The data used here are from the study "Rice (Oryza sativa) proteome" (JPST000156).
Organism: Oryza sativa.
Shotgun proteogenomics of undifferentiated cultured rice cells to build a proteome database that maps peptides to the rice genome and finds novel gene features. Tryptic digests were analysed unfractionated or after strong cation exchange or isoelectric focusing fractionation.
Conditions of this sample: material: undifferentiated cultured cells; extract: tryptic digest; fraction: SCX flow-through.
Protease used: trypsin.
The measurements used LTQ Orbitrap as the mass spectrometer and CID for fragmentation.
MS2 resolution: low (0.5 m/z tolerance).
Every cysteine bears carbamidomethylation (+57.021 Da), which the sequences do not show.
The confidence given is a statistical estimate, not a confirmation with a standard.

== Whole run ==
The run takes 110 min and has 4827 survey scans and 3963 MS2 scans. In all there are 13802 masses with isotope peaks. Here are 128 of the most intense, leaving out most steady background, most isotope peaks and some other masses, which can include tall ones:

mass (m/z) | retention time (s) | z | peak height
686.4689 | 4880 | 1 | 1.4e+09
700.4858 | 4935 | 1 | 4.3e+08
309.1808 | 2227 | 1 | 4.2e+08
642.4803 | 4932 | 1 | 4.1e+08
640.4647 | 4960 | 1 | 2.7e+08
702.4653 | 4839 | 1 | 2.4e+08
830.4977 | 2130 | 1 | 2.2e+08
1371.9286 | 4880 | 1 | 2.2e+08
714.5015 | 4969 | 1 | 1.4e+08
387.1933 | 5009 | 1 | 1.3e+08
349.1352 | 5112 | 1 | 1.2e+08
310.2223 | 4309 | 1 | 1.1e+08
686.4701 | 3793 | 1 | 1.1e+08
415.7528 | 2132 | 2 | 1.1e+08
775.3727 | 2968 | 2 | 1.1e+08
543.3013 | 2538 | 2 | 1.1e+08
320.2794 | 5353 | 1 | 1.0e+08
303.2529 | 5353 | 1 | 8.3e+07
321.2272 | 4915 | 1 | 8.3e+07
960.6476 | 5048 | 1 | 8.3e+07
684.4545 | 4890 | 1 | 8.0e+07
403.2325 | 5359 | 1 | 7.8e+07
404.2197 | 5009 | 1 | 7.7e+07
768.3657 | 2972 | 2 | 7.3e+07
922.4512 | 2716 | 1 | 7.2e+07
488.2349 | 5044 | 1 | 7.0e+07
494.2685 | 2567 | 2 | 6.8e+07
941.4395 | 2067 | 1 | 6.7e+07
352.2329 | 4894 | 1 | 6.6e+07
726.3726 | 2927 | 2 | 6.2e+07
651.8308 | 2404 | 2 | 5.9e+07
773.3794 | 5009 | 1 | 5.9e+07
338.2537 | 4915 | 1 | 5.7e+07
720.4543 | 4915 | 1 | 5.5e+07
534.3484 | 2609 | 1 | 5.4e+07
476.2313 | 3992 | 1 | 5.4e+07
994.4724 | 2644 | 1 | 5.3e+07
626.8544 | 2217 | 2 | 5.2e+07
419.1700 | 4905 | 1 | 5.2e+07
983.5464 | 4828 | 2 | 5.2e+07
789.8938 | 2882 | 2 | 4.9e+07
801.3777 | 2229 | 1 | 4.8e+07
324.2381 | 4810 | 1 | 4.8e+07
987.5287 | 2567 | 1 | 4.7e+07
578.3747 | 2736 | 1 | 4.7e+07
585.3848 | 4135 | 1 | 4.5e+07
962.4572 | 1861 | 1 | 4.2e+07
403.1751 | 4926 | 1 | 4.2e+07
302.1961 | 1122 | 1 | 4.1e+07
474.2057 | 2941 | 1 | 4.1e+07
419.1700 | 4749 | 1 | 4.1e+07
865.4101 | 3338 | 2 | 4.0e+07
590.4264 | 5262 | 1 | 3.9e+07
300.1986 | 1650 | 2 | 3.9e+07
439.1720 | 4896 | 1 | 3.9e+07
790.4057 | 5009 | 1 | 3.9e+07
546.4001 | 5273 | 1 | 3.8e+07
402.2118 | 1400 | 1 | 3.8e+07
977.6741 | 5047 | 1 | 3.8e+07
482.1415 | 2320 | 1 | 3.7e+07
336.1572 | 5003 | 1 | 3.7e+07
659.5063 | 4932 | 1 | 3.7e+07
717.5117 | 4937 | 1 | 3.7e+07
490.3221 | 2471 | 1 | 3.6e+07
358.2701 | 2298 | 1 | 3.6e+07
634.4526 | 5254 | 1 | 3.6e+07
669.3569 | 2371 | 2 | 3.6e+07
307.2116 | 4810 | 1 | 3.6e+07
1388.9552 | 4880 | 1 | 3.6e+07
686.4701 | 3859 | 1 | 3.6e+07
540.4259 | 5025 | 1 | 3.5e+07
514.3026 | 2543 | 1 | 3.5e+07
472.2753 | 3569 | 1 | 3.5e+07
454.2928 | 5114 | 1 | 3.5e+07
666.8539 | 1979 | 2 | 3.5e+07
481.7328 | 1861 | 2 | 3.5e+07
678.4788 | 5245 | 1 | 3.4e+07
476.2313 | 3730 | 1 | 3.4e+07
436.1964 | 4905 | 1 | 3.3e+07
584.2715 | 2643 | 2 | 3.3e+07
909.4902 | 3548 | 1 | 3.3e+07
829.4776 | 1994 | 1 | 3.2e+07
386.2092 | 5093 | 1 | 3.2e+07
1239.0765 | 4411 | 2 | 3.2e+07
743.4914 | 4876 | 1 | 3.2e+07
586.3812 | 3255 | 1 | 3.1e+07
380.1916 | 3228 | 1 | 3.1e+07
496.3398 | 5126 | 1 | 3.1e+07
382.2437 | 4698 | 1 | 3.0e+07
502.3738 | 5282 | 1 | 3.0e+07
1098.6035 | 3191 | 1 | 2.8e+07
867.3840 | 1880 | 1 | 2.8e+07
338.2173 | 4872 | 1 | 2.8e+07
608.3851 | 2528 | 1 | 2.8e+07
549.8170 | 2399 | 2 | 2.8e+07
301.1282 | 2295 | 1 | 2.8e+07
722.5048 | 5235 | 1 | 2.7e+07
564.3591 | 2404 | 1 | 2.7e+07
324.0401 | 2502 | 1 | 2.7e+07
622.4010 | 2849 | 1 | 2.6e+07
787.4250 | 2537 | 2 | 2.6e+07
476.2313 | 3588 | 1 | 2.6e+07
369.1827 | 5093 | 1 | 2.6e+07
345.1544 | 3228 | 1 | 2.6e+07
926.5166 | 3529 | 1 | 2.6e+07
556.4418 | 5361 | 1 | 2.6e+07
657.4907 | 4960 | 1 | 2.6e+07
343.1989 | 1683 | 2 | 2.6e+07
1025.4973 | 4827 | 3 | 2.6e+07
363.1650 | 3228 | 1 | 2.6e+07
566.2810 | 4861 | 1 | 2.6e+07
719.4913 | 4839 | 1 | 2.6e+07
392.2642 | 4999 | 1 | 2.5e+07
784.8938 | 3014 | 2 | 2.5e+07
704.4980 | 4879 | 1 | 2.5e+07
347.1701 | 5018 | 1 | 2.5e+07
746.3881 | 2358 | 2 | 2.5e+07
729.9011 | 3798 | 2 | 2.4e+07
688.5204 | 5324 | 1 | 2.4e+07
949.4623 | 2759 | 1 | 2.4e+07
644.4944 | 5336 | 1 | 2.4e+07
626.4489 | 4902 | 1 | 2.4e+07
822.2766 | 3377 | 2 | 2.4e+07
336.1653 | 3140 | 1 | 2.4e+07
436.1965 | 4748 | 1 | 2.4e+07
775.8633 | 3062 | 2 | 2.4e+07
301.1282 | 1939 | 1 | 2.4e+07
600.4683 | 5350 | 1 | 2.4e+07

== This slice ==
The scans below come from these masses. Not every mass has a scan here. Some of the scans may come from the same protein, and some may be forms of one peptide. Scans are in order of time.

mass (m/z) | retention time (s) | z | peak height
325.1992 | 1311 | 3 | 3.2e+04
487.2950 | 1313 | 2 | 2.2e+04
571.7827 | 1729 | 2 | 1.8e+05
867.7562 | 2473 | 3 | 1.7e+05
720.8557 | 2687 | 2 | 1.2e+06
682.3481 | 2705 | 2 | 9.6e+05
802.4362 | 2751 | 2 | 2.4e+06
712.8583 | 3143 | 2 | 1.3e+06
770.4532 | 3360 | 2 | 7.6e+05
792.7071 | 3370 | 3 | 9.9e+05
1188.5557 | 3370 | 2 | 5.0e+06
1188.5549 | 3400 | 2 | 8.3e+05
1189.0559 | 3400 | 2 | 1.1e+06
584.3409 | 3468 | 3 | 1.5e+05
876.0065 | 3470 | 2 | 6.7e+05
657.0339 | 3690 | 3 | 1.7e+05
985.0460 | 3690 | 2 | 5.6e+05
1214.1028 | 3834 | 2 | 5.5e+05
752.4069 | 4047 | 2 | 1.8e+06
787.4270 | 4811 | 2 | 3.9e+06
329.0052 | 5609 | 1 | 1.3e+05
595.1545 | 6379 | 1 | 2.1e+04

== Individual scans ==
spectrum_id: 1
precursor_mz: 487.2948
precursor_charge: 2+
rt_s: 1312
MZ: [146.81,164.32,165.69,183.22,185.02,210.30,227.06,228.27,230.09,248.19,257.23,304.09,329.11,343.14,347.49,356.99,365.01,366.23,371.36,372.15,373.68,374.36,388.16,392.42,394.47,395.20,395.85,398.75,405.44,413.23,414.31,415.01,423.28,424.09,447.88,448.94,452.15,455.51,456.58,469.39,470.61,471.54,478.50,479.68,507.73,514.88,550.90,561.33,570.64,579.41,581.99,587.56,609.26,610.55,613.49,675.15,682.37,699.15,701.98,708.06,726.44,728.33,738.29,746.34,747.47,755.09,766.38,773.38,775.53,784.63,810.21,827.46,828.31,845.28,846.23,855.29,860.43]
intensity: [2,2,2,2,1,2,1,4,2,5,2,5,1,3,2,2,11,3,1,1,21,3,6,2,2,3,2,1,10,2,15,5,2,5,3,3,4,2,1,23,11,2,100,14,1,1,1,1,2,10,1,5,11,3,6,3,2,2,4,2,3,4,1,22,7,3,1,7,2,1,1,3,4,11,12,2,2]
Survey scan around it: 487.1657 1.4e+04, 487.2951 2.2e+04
Top candidate: KVHTIFTK (prob. 99%)
Protein: Calreticulin (CRO1, Q9SLY8)
Assigned peaks: 228.27 [b2]; 248.19 [y2]; 365.01 [b3]; 373.68 [y6^2]; 395.20 [y3]; 414.31 [b7^2 or y7-H2O^2]; 423.28 [y7^2]; 478.50 [parent-H2O^2]; 579.41 [b5]; 609.26 [y5]; 726.44 [b6]; 728.33 [y6-H2O]; 746.34 [y6]; 747.47 [y6 M+1]; 828.31 [y7-NH3]; 845.28 [y7]

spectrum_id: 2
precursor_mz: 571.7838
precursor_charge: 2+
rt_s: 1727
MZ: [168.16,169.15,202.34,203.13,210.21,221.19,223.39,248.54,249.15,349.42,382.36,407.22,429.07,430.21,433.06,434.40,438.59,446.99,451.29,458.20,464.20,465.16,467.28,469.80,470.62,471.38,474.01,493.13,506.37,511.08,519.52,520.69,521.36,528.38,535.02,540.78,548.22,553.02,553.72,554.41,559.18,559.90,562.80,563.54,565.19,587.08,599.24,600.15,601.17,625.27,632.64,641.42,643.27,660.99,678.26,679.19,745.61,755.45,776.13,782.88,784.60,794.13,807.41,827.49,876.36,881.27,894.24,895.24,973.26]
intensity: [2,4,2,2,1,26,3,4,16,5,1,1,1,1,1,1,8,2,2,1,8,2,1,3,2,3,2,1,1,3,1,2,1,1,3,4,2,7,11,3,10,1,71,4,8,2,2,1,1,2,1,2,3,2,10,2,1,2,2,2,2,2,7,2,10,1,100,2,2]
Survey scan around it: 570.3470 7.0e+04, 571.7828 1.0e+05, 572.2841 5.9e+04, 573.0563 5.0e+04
Top candidate: TFSETLDTTK (prob. 99%)
Protein: Phosphoglycerate kinase (Os06g0668200, Q655T1)
Assigned peaks: 221.19 [a2]; 249.15 [b2]; 349.42 [y3]; 464.20 [y4]; 548.22 [b5-H2O]; 559.18 [y5-H2O]; 562.80 [parent-H2O^2]; 678.26 [y6]; 807.41 [y7]; 876.36 [y8-H2O]; 894.24 [y8]; 895.24 [y8 M+1]

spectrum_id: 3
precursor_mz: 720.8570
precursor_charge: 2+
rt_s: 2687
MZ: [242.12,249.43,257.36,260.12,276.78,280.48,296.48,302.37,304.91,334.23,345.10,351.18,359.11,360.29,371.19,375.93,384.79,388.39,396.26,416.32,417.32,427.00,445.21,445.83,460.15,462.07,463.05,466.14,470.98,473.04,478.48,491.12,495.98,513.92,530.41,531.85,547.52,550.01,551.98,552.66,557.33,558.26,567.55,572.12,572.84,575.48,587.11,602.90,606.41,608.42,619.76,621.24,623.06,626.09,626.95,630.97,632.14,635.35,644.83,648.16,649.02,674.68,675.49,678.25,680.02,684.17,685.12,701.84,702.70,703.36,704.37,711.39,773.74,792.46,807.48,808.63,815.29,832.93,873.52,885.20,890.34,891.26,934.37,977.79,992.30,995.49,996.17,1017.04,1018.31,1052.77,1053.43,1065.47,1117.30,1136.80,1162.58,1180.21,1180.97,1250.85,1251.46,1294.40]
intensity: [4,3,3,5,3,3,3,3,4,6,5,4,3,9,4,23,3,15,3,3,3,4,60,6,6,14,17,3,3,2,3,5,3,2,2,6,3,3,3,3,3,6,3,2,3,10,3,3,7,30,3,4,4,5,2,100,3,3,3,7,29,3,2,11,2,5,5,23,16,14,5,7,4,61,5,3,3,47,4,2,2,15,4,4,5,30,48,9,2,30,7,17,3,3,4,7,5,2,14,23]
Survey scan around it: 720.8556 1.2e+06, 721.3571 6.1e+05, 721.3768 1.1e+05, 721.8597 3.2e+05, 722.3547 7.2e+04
Top candidate: [Acetyl]-M[Oxidation]DASSVALYGQLK (prob. 99%)
Protein: 3-deoxy-8-phosphooctulonate synthase (Q84P87)
Assigned peaks: 260.12 [y2]; 304.91 [b2]; 375.93 [b3]; 445.21 [y4]; 463.05 [b4]; 550.01 [b5]; 608.42 [y5]; 630.97 [b6-H2O]; 632.14 [b6-H2O M+1]; 649.02 [b6]; 792.46 [y7]; 815.29 [b8-H2O]; 832.93 [b8]; 891.26 [y8]; 996.17 [b9]; 1053.43 [b10]; 1065.47 [y10]; 1251.46 [y12]; 1294.40 [b12]

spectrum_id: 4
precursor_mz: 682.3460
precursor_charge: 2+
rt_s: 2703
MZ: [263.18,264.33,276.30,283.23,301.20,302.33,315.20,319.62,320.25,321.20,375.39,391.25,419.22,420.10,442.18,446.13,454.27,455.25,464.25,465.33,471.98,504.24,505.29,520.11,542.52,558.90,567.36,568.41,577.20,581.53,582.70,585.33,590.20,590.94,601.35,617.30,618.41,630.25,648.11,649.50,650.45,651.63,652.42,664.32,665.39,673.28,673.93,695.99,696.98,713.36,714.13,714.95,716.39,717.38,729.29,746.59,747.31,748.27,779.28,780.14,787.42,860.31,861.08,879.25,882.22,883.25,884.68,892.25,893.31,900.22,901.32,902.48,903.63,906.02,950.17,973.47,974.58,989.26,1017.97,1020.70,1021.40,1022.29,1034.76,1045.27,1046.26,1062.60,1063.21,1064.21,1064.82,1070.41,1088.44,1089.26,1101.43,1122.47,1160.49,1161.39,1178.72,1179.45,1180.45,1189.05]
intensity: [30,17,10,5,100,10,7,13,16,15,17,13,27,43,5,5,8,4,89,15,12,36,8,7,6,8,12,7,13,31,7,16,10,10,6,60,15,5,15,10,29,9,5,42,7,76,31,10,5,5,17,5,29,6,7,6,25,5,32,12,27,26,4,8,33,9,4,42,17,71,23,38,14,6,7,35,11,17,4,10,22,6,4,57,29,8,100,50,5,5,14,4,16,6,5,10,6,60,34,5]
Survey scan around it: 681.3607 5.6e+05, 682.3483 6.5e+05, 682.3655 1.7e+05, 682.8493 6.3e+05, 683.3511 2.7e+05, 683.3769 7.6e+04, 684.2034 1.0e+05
Top candidate: FDGAADAVLEVTR (prob. 99%)
Protein: Os08g0273300 protein (Os08g0273300, A3BRE9)
Assigned peaks: 263.18 [b2]; 391.25 [b4]; 504.24 [y4]; 505.29 [y4 M+1]; 577.20 [b6]; 617.30 [y5]; 618.41 [y5 M+1]; 630.25 [b7-H2O]; 648.11 [b7]; 673.28 [parent-H2O^2]; 716.39 [y6]; 717.38 [y6 M+1]; 729.29 [b8-H2O]; 747.31 [b8]; 748.27 [b8 M+1]; 787.42 [y7]; 860.31 [b9]; 902.48 [y8]; 903.63 [y8 M+1]; 973.47 [y9]; 974.58 [y9 M+1]; 1070.41 [b11-H2O]; 1088.44 [b11]; 1089.26 [b11 M+1]; 1101.43 [y11]

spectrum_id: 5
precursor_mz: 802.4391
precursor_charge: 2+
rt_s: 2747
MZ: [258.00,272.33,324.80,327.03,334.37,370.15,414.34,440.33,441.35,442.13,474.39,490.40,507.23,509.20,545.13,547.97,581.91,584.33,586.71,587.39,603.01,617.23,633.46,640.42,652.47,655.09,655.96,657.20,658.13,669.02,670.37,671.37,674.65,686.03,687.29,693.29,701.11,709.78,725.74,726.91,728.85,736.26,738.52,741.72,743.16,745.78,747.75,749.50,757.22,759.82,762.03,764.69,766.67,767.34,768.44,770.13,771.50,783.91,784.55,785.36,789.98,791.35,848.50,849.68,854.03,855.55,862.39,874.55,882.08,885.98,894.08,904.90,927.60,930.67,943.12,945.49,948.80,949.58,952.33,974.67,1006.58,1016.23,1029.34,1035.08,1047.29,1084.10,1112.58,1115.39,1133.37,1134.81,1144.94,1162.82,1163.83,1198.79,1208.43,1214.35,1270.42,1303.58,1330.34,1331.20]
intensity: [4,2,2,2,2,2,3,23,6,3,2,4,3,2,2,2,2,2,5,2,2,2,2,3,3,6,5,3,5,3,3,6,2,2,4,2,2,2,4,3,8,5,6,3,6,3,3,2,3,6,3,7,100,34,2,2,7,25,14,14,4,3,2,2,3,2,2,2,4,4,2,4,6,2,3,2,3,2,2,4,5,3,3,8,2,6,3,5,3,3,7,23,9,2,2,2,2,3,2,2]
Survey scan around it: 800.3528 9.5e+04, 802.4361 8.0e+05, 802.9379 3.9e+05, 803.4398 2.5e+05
Top candidate: no confident match

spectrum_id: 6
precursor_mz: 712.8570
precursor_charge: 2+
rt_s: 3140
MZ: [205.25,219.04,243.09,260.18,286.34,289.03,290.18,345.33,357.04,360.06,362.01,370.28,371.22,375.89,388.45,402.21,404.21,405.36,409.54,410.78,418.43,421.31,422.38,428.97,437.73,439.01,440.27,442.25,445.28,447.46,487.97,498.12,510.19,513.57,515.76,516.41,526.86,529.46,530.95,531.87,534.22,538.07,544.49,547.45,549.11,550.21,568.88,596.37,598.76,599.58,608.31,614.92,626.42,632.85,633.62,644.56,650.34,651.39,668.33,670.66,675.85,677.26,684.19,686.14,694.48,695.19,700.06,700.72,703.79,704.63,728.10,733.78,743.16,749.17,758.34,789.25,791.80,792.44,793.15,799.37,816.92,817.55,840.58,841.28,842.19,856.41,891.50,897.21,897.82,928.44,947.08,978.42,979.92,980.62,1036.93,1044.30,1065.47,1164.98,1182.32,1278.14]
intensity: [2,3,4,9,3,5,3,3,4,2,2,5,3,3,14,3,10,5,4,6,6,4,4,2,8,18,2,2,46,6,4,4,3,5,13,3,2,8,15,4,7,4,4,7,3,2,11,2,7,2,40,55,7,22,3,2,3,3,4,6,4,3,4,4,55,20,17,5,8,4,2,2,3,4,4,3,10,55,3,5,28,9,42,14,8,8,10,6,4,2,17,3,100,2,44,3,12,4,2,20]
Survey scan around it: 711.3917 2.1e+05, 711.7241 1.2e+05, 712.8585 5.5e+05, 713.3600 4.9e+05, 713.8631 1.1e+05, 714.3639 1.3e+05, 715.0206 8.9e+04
Relative to scan 3, the neutral mass is about 16.00 Da lighter. Shared peaks include scan 3's y2, y4, y5, y7, y8 and y10. Moved by the same mass: that scan's b2 to 289.03, b3 to 360.06, b5 to 534.22.
Top candidate: [Acetyl]-MDASSVALYGQLK (prob. 99%)
Protein: 3-deoxy-8-phosphooctulonate synthase (Q84P87)
Assigned peaks: 243.09 [y2-NH3]; 260.18 [y2]; 289.03 [b2]; 360.06 [b3]; 370.28 [y3-H2O]; 388.45 [y3]; 445.28 [y4]; 534.22 [b5]; 568.88 [y11^2]; 608.31 [y5]; 792.44 [y7]; 799.37 [b8-H2O]; 817.55 [b8]; 891.50 [y8]; 1065.47 [y10]

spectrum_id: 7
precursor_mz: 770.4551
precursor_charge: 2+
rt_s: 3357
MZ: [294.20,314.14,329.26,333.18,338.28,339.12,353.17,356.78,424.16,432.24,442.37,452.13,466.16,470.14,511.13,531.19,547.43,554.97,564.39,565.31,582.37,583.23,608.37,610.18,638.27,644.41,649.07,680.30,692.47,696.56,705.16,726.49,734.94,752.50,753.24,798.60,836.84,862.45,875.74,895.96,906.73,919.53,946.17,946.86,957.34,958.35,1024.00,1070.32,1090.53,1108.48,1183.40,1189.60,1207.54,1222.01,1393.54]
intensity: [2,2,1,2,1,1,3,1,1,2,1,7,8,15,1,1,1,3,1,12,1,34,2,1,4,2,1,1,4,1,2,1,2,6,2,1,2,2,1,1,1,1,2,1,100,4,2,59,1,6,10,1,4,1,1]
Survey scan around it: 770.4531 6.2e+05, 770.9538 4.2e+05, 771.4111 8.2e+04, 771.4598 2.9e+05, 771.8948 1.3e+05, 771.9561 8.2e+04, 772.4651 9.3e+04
Top candidate: GVSLLLPTDIVVADK (prob. 99%)
Protein: Phosphoglycerate kinase (Os06g0668200, Q655T1)
Assigned peaks: 432.24 [y4]; 452.13 [b5-H2O]; 470.14 [b5]; 565.31 [b6-H2O]; 583.23 [b6]; 692.47 [y13^2]; 753.24 [a8]; 957.34 [y9]; 958.35 [y9 M+1]; 1070.32 [y10]; 1108.48 [b11]; 1183.40 [y11]; 1207.54 [b12]

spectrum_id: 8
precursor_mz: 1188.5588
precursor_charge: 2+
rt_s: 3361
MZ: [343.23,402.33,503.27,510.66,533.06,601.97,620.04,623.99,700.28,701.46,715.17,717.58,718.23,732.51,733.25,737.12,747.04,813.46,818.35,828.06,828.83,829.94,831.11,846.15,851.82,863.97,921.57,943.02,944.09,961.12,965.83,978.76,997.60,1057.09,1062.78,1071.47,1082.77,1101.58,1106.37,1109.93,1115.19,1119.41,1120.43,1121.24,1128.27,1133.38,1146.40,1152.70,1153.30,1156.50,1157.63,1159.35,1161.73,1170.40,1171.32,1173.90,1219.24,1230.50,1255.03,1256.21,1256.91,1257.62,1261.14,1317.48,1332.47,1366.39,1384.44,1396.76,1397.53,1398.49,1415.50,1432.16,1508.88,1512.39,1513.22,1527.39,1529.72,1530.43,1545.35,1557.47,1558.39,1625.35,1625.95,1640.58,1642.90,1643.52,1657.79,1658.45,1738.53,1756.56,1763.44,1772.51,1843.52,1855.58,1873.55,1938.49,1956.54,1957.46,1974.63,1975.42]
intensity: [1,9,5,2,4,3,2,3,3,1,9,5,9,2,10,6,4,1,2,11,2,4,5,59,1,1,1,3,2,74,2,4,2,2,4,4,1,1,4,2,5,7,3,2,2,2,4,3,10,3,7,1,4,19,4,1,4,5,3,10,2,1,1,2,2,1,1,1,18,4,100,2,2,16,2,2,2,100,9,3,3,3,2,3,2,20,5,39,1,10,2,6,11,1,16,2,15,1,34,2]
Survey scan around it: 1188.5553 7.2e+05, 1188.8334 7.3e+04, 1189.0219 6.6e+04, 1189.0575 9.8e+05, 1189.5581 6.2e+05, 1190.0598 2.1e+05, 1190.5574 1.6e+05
Top candidate: VCCLSIIDPGDSDIINTTPASQ (prob. 99%)
Protein: 60S ribosomal protein L30 (Os05g0490100, B9FKW1)
Assigned peaks: 533.06 [b4]; 601.97 [b5-H2O]; 715.17 [b6-H2O]; 718.23 [y7]; 733.25 [b6]; 828.06 [b7-H2O]; 831.11 [y8]; 846.15 [b7]; 943.02 [b8-H2O]; 961.12 [b8]; 1115.19 [b10]; 1146.40 [y11]; 1230.50 [b11]; 1397.53 [y14-H2O]; 1415.50 [y14]; 1512.39 [y15-H2O]; 1513.22 [y15-H2O M+1]; 1530.43 [y15]; 1545.35 [b14]; 1625.35 [y16-H2O]; 1640.58 [b15-H2O]; 1643.52 [y16]; 1658.45 [b15]; 1756.56 [y17]; 1772.51 [b16]; 1843.52 [y18]; 1873.55 [b17]; 1956.54 [b18-H2O or y19]; 1974.63 [b18]

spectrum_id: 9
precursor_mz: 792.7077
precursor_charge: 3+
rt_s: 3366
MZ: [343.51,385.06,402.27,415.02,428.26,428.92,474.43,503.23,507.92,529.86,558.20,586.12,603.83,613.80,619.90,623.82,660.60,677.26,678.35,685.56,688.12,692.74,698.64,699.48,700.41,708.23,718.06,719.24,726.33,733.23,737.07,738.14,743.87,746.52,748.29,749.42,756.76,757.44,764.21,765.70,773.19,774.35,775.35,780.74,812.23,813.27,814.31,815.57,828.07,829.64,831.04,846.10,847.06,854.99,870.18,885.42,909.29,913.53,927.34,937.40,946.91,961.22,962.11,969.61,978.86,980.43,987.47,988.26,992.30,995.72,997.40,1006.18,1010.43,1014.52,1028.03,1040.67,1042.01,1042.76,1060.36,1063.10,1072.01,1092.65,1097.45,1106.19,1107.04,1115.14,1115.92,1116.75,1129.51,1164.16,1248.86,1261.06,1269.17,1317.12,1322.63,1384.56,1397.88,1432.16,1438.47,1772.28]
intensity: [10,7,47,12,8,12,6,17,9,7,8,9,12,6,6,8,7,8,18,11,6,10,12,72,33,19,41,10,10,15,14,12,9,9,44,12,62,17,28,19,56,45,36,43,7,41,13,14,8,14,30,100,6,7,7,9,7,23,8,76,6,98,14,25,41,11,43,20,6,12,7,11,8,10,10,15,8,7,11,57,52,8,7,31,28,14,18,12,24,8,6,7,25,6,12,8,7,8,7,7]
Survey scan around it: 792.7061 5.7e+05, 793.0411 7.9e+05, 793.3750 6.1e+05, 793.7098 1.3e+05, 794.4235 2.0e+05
The same neutral mass as scan 8, in a different charge state and at about the same time. The peaks in common include scan 8's b6, b7, b8, y7 and y8.
Top candidate: VCCLSIIDPGDSDIINTTPASQ (prob. 99%)
Protein: 60S ribosomal protein L30 (Os05g0490100, B9FKW1)
Assigned peaks: 385.06 [y4-NH3]; 503.23 [y5]; 558.20 [b10^2]; 586.12 [y6-H2O]; 603.83 [y6]; 619.90 [b5]; 718.06 [y7]; 719.24 [y7 M+1]; 733.23 [b6]; 764.21 [b14-H2O^2]; 773.19 [b14^2]; 828.07 [b7-H2O]; 829.64 [b15^2]; 831.04 [y8]; 846.10 [b7]; 847.06 [b7 M+1]; 927.34 [y9-NH3]; 937.40 [b17^2]; 961.22 [b8]; 962.11 [b8 M+1]; 978.86 [b18-H2O^2]; 987.47 [b18^2]; 1063.10 [b20-H2O^2]; 1072.01 [b20^2]; 1106.19 [b21-H2O^2]; 1115.92 [b21^2]

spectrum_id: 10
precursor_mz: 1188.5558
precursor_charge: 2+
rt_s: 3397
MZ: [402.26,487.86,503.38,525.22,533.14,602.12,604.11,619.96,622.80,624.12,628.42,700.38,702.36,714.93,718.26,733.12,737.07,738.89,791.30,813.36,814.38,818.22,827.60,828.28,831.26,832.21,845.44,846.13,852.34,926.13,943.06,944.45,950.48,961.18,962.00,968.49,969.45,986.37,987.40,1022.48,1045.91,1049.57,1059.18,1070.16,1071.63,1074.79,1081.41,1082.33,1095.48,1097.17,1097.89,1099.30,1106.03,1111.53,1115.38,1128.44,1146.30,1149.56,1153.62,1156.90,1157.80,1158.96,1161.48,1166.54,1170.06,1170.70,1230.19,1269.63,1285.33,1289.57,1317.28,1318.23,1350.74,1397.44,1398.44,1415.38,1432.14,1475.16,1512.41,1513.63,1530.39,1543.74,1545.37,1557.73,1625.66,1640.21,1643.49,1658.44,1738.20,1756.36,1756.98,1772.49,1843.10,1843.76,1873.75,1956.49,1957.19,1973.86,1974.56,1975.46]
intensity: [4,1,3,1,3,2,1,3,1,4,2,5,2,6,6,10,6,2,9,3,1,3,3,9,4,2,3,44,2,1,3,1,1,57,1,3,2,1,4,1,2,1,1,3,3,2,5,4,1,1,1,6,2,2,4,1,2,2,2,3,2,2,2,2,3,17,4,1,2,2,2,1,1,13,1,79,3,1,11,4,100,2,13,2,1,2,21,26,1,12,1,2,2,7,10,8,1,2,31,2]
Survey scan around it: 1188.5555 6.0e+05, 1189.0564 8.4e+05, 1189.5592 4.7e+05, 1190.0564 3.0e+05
The same neutral mass as scan 9, at another charge. Shared peaks include scan 9's b5, b6, b7, b8, y7 and y8.
Top candidate: VCCLSIIDPGDSDIINTTPASQ (prob. 99%)
Protein: 60S ribosomal protein L30 (Os05g0490100, B9FKW1)
Assigned peaks: 533.14 [b4]; 619.96 [b5]; 714.93 [b6-H2O]; 718.26 [y7]; 733.12 [b6]; 818.22 [a7]; 828.28 [b7-H2O]; 831.26 [y8]; 832.21 [y8 M+1]; 846.13 [b7]; 943.06 [b8-H2O]; 961.18 [b8]; 962.00 [b8 M+1]; 1115.38 [b10]; 1230.19 [b11]; 1317.28 [b12]; 1318.23 [b12 M+1]; 1397.44 [y14-H2O]; 1415.38 [y14]; 1512.41 [y15-H2O]; 1530.39 [y15]; 1545.37 [b14]; 1643.49 [y16]; 1658.44 [b15]; 1756.36 [y17]; 1772.49 [b16]; 1843.76 [y18]; 1873.75 [b17]; 1974.56 [b18]; 1975.46 [b18 M+1]

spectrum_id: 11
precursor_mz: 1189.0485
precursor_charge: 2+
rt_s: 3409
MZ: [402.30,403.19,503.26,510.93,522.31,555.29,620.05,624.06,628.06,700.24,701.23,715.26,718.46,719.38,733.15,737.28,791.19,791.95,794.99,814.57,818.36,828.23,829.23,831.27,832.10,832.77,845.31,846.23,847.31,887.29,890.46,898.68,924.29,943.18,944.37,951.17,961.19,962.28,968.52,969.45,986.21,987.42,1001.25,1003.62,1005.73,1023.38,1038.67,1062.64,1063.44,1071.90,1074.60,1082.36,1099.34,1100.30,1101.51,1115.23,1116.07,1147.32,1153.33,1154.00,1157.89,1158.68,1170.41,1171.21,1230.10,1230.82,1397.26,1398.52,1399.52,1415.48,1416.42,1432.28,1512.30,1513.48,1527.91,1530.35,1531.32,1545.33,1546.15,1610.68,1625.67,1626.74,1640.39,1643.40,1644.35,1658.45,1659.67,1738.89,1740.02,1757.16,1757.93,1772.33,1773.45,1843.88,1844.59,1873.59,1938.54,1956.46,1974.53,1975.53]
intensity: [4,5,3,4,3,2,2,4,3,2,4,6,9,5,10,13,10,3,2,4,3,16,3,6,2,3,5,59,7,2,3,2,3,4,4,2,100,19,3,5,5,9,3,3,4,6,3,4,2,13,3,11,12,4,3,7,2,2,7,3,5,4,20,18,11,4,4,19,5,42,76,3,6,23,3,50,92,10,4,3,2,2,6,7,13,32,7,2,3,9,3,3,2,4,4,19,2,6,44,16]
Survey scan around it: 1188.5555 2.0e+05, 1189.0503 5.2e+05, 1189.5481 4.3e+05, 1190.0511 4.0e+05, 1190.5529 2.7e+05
Compared with scan 8, this peptide measures about 0.98 Da heavier. The peaks in common include scan 8's b7, b8, b10, b11, b14, b15, b17 and b18.
Top candidate: VCCLSIIDPGDSDIINTTPASQ[Deamidated] (prob. 65%); else VCCLSIIDPGDSDIINTTPASQ with an M+1 precursor (prob. 25%); else VCCLSIIDPGDSDIIN[Deamidated]TTPASQ (prob. 10%)
Protein: 60S ribosomal protein L30 (Os05g0490100, B9FKW1)
Assigned peaks under the best match: 620.05 [b5]; 733.15 [b6]; 828.23 [b7-H2O]; 829.23 [b7-H2O M+1]; 846.23 [b7]; 847.31 [b7 M+1]; 943.18 [b8-H2O]; 961.19 [b8]; 962.28 [b8 M+1]; 1115.23 [b10]; 1116.07 [b10 M+1]; 1147.32 [y11]; 1230.10 [b11]; 1416.42 [y14]; 1432.28 [b13]; 1513.48 [y15-H2O]; 1531.32 [y15]; 1545.33 [b14]; 1546.15 [b14 M+1]; 1640.39 [b15-H2O]; 1644.35 [y16]; 1658.45 [b15]; 1844.59 [y18]; 1873.59 [b17]; 1956.46 [b18-H2O]; 1974.53 [b18]; 1975.53 [b18 M+1]

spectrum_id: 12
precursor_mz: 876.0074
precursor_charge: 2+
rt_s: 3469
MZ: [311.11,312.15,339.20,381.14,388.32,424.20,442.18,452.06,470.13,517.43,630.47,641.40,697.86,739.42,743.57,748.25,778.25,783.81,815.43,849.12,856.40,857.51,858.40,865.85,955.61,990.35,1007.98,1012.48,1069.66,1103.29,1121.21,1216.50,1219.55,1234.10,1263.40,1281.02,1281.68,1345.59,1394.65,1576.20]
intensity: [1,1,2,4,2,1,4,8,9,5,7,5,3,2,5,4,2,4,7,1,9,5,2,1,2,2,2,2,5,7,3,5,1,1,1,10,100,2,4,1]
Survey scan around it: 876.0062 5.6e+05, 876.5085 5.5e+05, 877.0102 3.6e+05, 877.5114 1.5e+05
Top candidate: LAATLPDGGVLLLENVR (prob. 99%)
Protein: Phosphoglycerate kinase (Os06g0668200, Q655T1)
Assigned peaks: 339.20 [b4-H2O]; 388.32 [y3]; 442.18 [a5]; 470.13 [b5]; 517.43 [y4]; 630.47 [y5]; 641.40 [y12^2]; 697.86 [y13^2]; 739.42 [b8]; 743.57 [y6]; 783.81 [y15^2]; 856.40 [y7]; 857.51 [y7 M+1]; 955.61 [y8]; 1069.66 [y10]; 1281.68 [y12]; 1394.65 [y13]

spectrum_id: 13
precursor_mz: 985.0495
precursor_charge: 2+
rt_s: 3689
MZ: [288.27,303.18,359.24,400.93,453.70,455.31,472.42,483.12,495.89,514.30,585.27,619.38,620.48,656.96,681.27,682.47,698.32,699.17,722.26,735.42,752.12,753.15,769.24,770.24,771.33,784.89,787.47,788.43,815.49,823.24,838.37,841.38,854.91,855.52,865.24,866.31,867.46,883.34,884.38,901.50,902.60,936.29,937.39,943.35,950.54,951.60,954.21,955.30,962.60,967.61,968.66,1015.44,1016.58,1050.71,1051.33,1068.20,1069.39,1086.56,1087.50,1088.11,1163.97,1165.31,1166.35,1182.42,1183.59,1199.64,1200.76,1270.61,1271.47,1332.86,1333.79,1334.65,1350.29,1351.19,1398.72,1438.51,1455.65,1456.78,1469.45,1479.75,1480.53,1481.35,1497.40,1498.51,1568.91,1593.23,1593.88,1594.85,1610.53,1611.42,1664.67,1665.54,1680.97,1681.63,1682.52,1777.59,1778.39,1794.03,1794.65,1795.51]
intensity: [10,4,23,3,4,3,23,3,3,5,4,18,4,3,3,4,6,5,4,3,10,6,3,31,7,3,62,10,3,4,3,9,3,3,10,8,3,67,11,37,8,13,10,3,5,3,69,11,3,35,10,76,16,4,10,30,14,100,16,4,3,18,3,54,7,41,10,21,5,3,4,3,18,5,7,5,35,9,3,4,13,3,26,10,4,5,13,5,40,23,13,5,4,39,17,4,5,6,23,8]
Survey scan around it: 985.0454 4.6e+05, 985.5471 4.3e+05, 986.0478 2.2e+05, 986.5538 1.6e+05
Top candidate: SAELIGQAIANNPAFLALR (prob. 99%)
Protein: Prohibitin (P0046D03.138, B9FWI0)
Assigned peaks: 359.24 [y3]; 400.93 [b4]; 472.42 [y4]; 514.30 [b5]; 619.38 [y5]; 620.48 [y5 M+1]; 681.27 [b7-H2O]; 752.12 [b8-H2O]; 769.24 [y7-H2O]; 770.24 [b8]; 771.33 [b8 M+1]; 784.89 [y15^2]; 787.47 [y7]; 788.43 [y7 M+1]; 841.38 [y16^2]; 865.24 [b9-H2O]; 883.34 [b9]; 901.50 [y8]; 902.60 [y8 M+1]; 936.29 [b10-H2O]; 954.21 [b10]; 955.30 [b10 M+1]; 1015.44 [y9]; 1016.58 [y9 M+1]; 1051.33 [b11-NH3]; 1068.20 [b11]; 1069.39 [b11 M+1]; 1086.56 [y10]; 1087.50 [y10 M+1]; 1165.31 [b12-NH3]; 1166.35 [b12-NH3 M+1]; 1182.42 [b12]; 1183.59 [b12 M+1]; 1199.64 [y11]; 1200.76 [y11 M+1]; 1270.61 [y12]; 1271.47 [y12 M+1]; 1398.72 [y13]; 1455.65 [y14]; 1456.78 [y14 M+1]; 1479.75 [b15-H2O]; 1480.53 [b15-NH3]; 1481.35 [b15-NH3 M+1]; 1497.40 [b15]; 1498.51 [b15 M+1]; 1568.91 [y15]; 1610.53 [b16]; 1611.42 [b16 M+1]; 1664.67 [b17-NH3]; 1665.54 [b17-NH3 M+1]; 1681.63 [y16 or b17]; 1794.65 [b18]; 1795.51 [b18 M+1]

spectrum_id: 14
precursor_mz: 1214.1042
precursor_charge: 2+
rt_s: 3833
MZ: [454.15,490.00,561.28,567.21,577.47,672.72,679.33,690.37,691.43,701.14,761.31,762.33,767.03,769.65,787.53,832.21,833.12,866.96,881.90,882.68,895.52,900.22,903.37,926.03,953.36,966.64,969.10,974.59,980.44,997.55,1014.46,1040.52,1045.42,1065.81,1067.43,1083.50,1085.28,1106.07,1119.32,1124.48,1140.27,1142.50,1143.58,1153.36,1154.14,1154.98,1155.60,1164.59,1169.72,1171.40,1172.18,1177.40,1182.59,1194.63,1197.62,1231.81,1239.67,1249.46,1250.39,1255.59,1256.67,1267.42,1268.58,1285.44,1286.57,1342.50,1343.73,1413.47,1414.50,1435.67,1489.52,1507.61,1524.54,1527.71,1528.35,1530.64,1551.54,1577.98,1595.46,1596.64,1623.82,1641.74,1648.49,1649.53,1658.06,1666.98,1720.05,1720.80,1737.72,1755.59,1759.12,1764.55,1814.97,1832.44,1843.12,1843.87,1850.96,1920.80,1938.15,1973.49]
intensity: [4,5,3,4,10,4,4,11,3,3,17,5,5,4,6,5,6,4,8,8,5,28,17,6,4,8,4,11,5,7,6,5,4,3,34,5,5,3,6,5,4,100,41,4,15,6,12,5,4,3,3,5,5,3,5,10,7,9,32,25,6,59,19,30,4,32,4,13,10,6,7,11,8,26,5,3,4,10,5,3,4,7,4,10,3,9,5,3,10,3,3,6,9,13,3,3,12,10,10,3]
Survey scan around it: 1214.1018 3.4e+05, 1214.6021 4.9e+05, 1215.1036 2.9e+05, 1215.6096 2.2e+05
Top candidate: ENLDLSDLNASLPAAAAALSAEDR (prob. 99%)
Protein: Nucleosome assembly protein 1;1 (NAP1;1, Q5VND6)
Assigned peaks: 454.15 [b4-H2O]; 490.00 [y4]; 567.21 [b5-H2O]; 577.47 [y5]; 690.37 [y6]; 691.43 [y6 M+1]; 761.31 [y7]; 762.33 [y7 M+1]; 832.21 [y8]; 900.22 [b8]; 903.37 [y9]; 974.59 [y10]; 997.55 [b9-NH3]; 1014.46 [b9]; 1045.42 [y11]; 1067.43 [b10-H2O]; 1085.28 [b10]; 1124.48 [y12-H2O]; 1142.50 [y12]; 1143.58 [y12 M+1]; 1155.60 [b11-NH3]; 1255.59 [y13]; 1256.67 [y13 M+1]; 1267.42 [b12-H2O]; 1285.44 [b12]; 1286.57 [b12 M+1]; 1342.50 [y14]; 1413.47 [y15]; 1414.50 [y15 M+1]; 1435.67 [b14-H2O]; 1507.61 [b15-NH3]; 1524.54 [b15]; 1527.71 [y16]; 1623.82 [y17-NH3]; 1666.98 [b17]; 1720.80 [b18-NH3]; 1737.72 [b18]; 1850.96 [b19]; 1920.80 [b20-NH3]

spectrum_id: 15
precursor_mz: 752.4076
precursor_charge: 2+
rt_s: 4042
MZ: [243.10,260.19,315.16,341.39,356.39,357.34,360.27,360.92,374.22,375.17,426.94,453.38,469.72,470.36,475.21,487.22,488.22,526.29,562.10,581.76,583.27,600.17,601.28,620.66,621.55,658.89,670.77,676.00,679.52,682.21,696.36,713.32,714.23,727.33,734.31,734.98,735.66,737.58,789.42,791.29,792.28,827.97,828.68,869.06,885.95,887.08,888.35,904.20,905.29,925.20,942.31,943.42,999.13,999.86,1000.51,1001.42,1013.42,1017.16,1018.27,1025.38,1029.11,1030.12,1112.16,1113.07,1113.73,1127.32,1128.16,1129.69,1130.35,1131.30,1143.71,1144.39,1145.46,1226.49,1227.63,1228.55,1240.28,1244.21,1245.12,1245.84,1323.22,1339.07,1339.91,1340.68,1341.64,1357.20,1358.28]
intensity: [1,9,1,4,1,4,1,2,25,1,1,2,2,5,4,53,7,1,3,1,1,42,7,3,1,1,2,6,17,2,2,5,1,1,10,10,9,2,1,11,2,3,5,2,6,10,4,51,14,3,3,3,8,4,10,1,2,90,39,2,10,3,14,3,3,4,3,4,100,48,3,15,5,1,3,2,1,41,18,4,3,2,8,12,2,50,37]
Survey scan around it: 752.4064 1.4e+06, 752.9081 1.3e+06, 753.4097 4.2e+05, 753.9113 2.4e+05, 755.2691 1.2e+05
Top candidate: VFLDSNDLLLNLQ (prob. 99%)
Protein: Prohibitin (P0046D03.138, B9FWI0)
Assigned peaks: 260.19 [y2]; 374.22 [y3]; 375.17 [y3 M+1]; 475.21 [b4]; 487.22 [y4]; 488.22 [y4 M+1]; 562.10 [b5]; 600.17 [y5]; 601.28 [y5 M+1]; 676.00 [b6]; 713.32 [y6]; 714.23 [y6 M+1]; 791.29 [b7]; 792.28 [b7 M+1]; 887.08 [b8-NH3]; 904.20 [b8]; 905.29 [b8 M+1]; 925.20 [y8-NH3]; 942.31 [y8]; 1000.51 [b9-NH3]; 1001.42 [b9-NH3 M+1]; 1017.16 [b9]; 1018.27 [b9 M+1]; 1029.11 [y9]; 1030.12 [y9 M+1]; 1127.32 [y10-NH3]; 1128.16 [y10-NH3 M+1]; 1130.35 [b10]; 1131.30 [b10 M+1]; 1144.39 [y10]; 1145.46 [y10 M+1]; 1227.63 [b11-NH3]; 1228.55 [b11-NH3 M+1]; 1244.21 [b11]; 1245.12 [b11 M+1]; 1340.68 [b12-NH3]; 1341.64 [b12-NH3 M+1]

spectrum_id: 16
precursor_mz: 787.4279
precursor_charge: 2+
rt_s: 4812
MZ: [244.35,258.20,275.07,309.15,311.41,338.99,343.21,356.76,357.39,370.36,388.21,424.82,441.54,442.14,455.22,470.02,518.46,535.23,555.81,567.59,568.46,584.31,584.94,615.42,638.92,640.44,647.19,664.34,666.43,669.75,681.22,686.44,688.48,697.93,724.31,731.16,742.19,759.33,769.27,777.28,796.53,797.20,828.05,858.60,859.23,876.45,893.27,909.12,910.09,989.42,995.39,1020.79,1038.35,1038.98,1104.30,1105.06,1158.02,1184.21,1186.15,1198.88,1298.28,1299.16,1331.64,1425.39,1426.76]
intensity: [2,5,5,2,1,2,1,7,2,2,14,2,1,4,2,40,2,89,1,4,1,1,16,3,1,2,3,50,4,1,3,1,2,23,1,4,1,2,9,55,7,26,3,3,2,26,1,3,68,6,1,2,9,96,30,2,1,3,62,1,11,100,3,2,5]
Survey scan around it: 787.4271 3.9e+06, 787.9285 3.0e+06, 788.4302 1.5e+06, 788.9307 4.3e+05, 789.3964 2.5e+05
Top candidate: [Acetyl]-AENIDLVLEFLQK (prob. 99%)
Protein: Protein kinase domain-containing protein (B1377B10.7, Q10DU1)
Assigned peaks: 275.07 [y2]; 338.99 [b3-H2O]; 356.76 [b3]; 388.21 [y3]; 442.14 [a4]; 470.02 [b4]; 535.23 [y4]; 584.94 [b5]; 647.19 [y5-NH3]; 664.34 [y5]; 666.43 [y11^2]; 681.22 [b6-NH3]; 697.93 [b6]; 759.33 [y6-H2O]; 769.27 [a7]; 777.28 [y6]; 797.20 [b7]; 859.23 [y7-NH3]; 876.45 [y7]; 910.09 [b8]; 989.42 [y8]; 1104.30 [y9]; 1186.15 [b10]; 1331.64 [y11]

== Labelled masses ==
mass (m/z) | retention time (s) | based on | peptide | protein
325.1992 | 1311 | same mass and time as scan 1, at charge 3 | KVHTIFTK | CRO1
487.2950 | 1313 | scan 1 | KVHTIFTK | CRO1
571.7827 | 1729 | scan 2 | TFSETLDTTK | Phosphoglycerate kinase (Q655T1)
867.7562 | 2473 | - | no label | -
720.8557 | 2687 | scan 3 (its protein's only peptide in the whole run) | [Acetyl]-M[Oxidation]DASSVALYGQLK | 3-deoxy-8-phosphooctulonate synthase (Q84P87) (rests on one peptide)
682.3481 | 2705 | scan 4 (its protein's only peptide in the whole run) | FDGAADAVLEVTR | Os08g0273300 protein (A3BRE9) (rests on one peptide)
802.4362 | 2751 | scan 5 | no label | -
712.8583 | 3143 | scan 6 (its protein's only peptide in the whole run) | [Acetyl]-MDASSVALYGQLK | 3-deoxy-8-phosphooctulonate synthase (Q84P87) (rests on one peptide)
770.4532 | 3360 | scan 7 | GVSLLLPTDIVVADK | Phosphoglycerate kinase (Q655T1)
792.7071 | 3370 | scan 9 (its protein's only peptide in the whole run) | VCCLSIIDPGDSDIINTTPASQ | 60S ribosomal protein L30 (B9FKW1) (rests on one peptide)
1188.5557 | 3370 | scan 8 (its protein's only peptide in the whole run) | VCCLSIIDPGDSDIINTTPASQ | 60S ribosomal protein L30 (B9FKW1) (rests on one peptide)
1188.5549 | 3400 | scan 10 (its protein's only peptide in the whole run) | VCCLSIIDPGDSDIINTTPASQ | 60S ribosomal protein L30 (B9FKW1) (rests on one peptide)
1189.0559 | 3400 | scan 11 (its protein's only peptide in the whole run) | VCCLSIIDPGDSDIINTTPASQ[Deamidated] (modification uncertain) | 60S ribosomal protein L30 (B9FKW1) (rests on one peptide)
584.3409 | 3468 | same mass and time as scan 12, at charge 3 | LAATLPDGGVLLLENVR | Phosphoglycerate kinase (Q655T1)
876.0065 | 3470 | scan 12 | LAATLPDGGVLLLENVR | Phosphoglycerate kinase (Q655T1)
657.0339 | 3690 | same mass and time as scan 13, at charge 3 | SAELIGQAIANNPAFLALR | Prohibitin (B9FWI0)
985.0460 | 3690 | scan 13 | SAELIGQAIANNPAFLALR | Prohibitin (B9FWI0)
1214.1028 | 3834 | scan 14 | ENLDLSDLNASLPAAAAALSAEDR | NAP1;1
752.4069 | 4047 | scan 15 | VFLDSNDLLLNLQ | Prohibitin (B9FWI0)
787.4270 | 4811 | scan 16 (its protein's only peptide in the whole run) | [Acetyl]-AENIDLVLEFLQK | Protein kinase domain-containing protein (Q10DU1) (rests on one peptide)
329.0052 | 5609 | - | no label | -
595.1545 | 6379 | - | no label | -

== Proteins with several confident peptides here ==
- Scans 2, 7 and 12: 3 peptides of Phosphoglycerate kinase (Os06g0668200, Q655T1). These scans cover residues 106-122, 262-276 and 307-316 of its 401 residues.
- Scans 13 and 15: 2 peptides of Prohibitin (P0046D03.138, B9FWI0). These scans cover residues 230-248 and 267-279 of its 289 residues.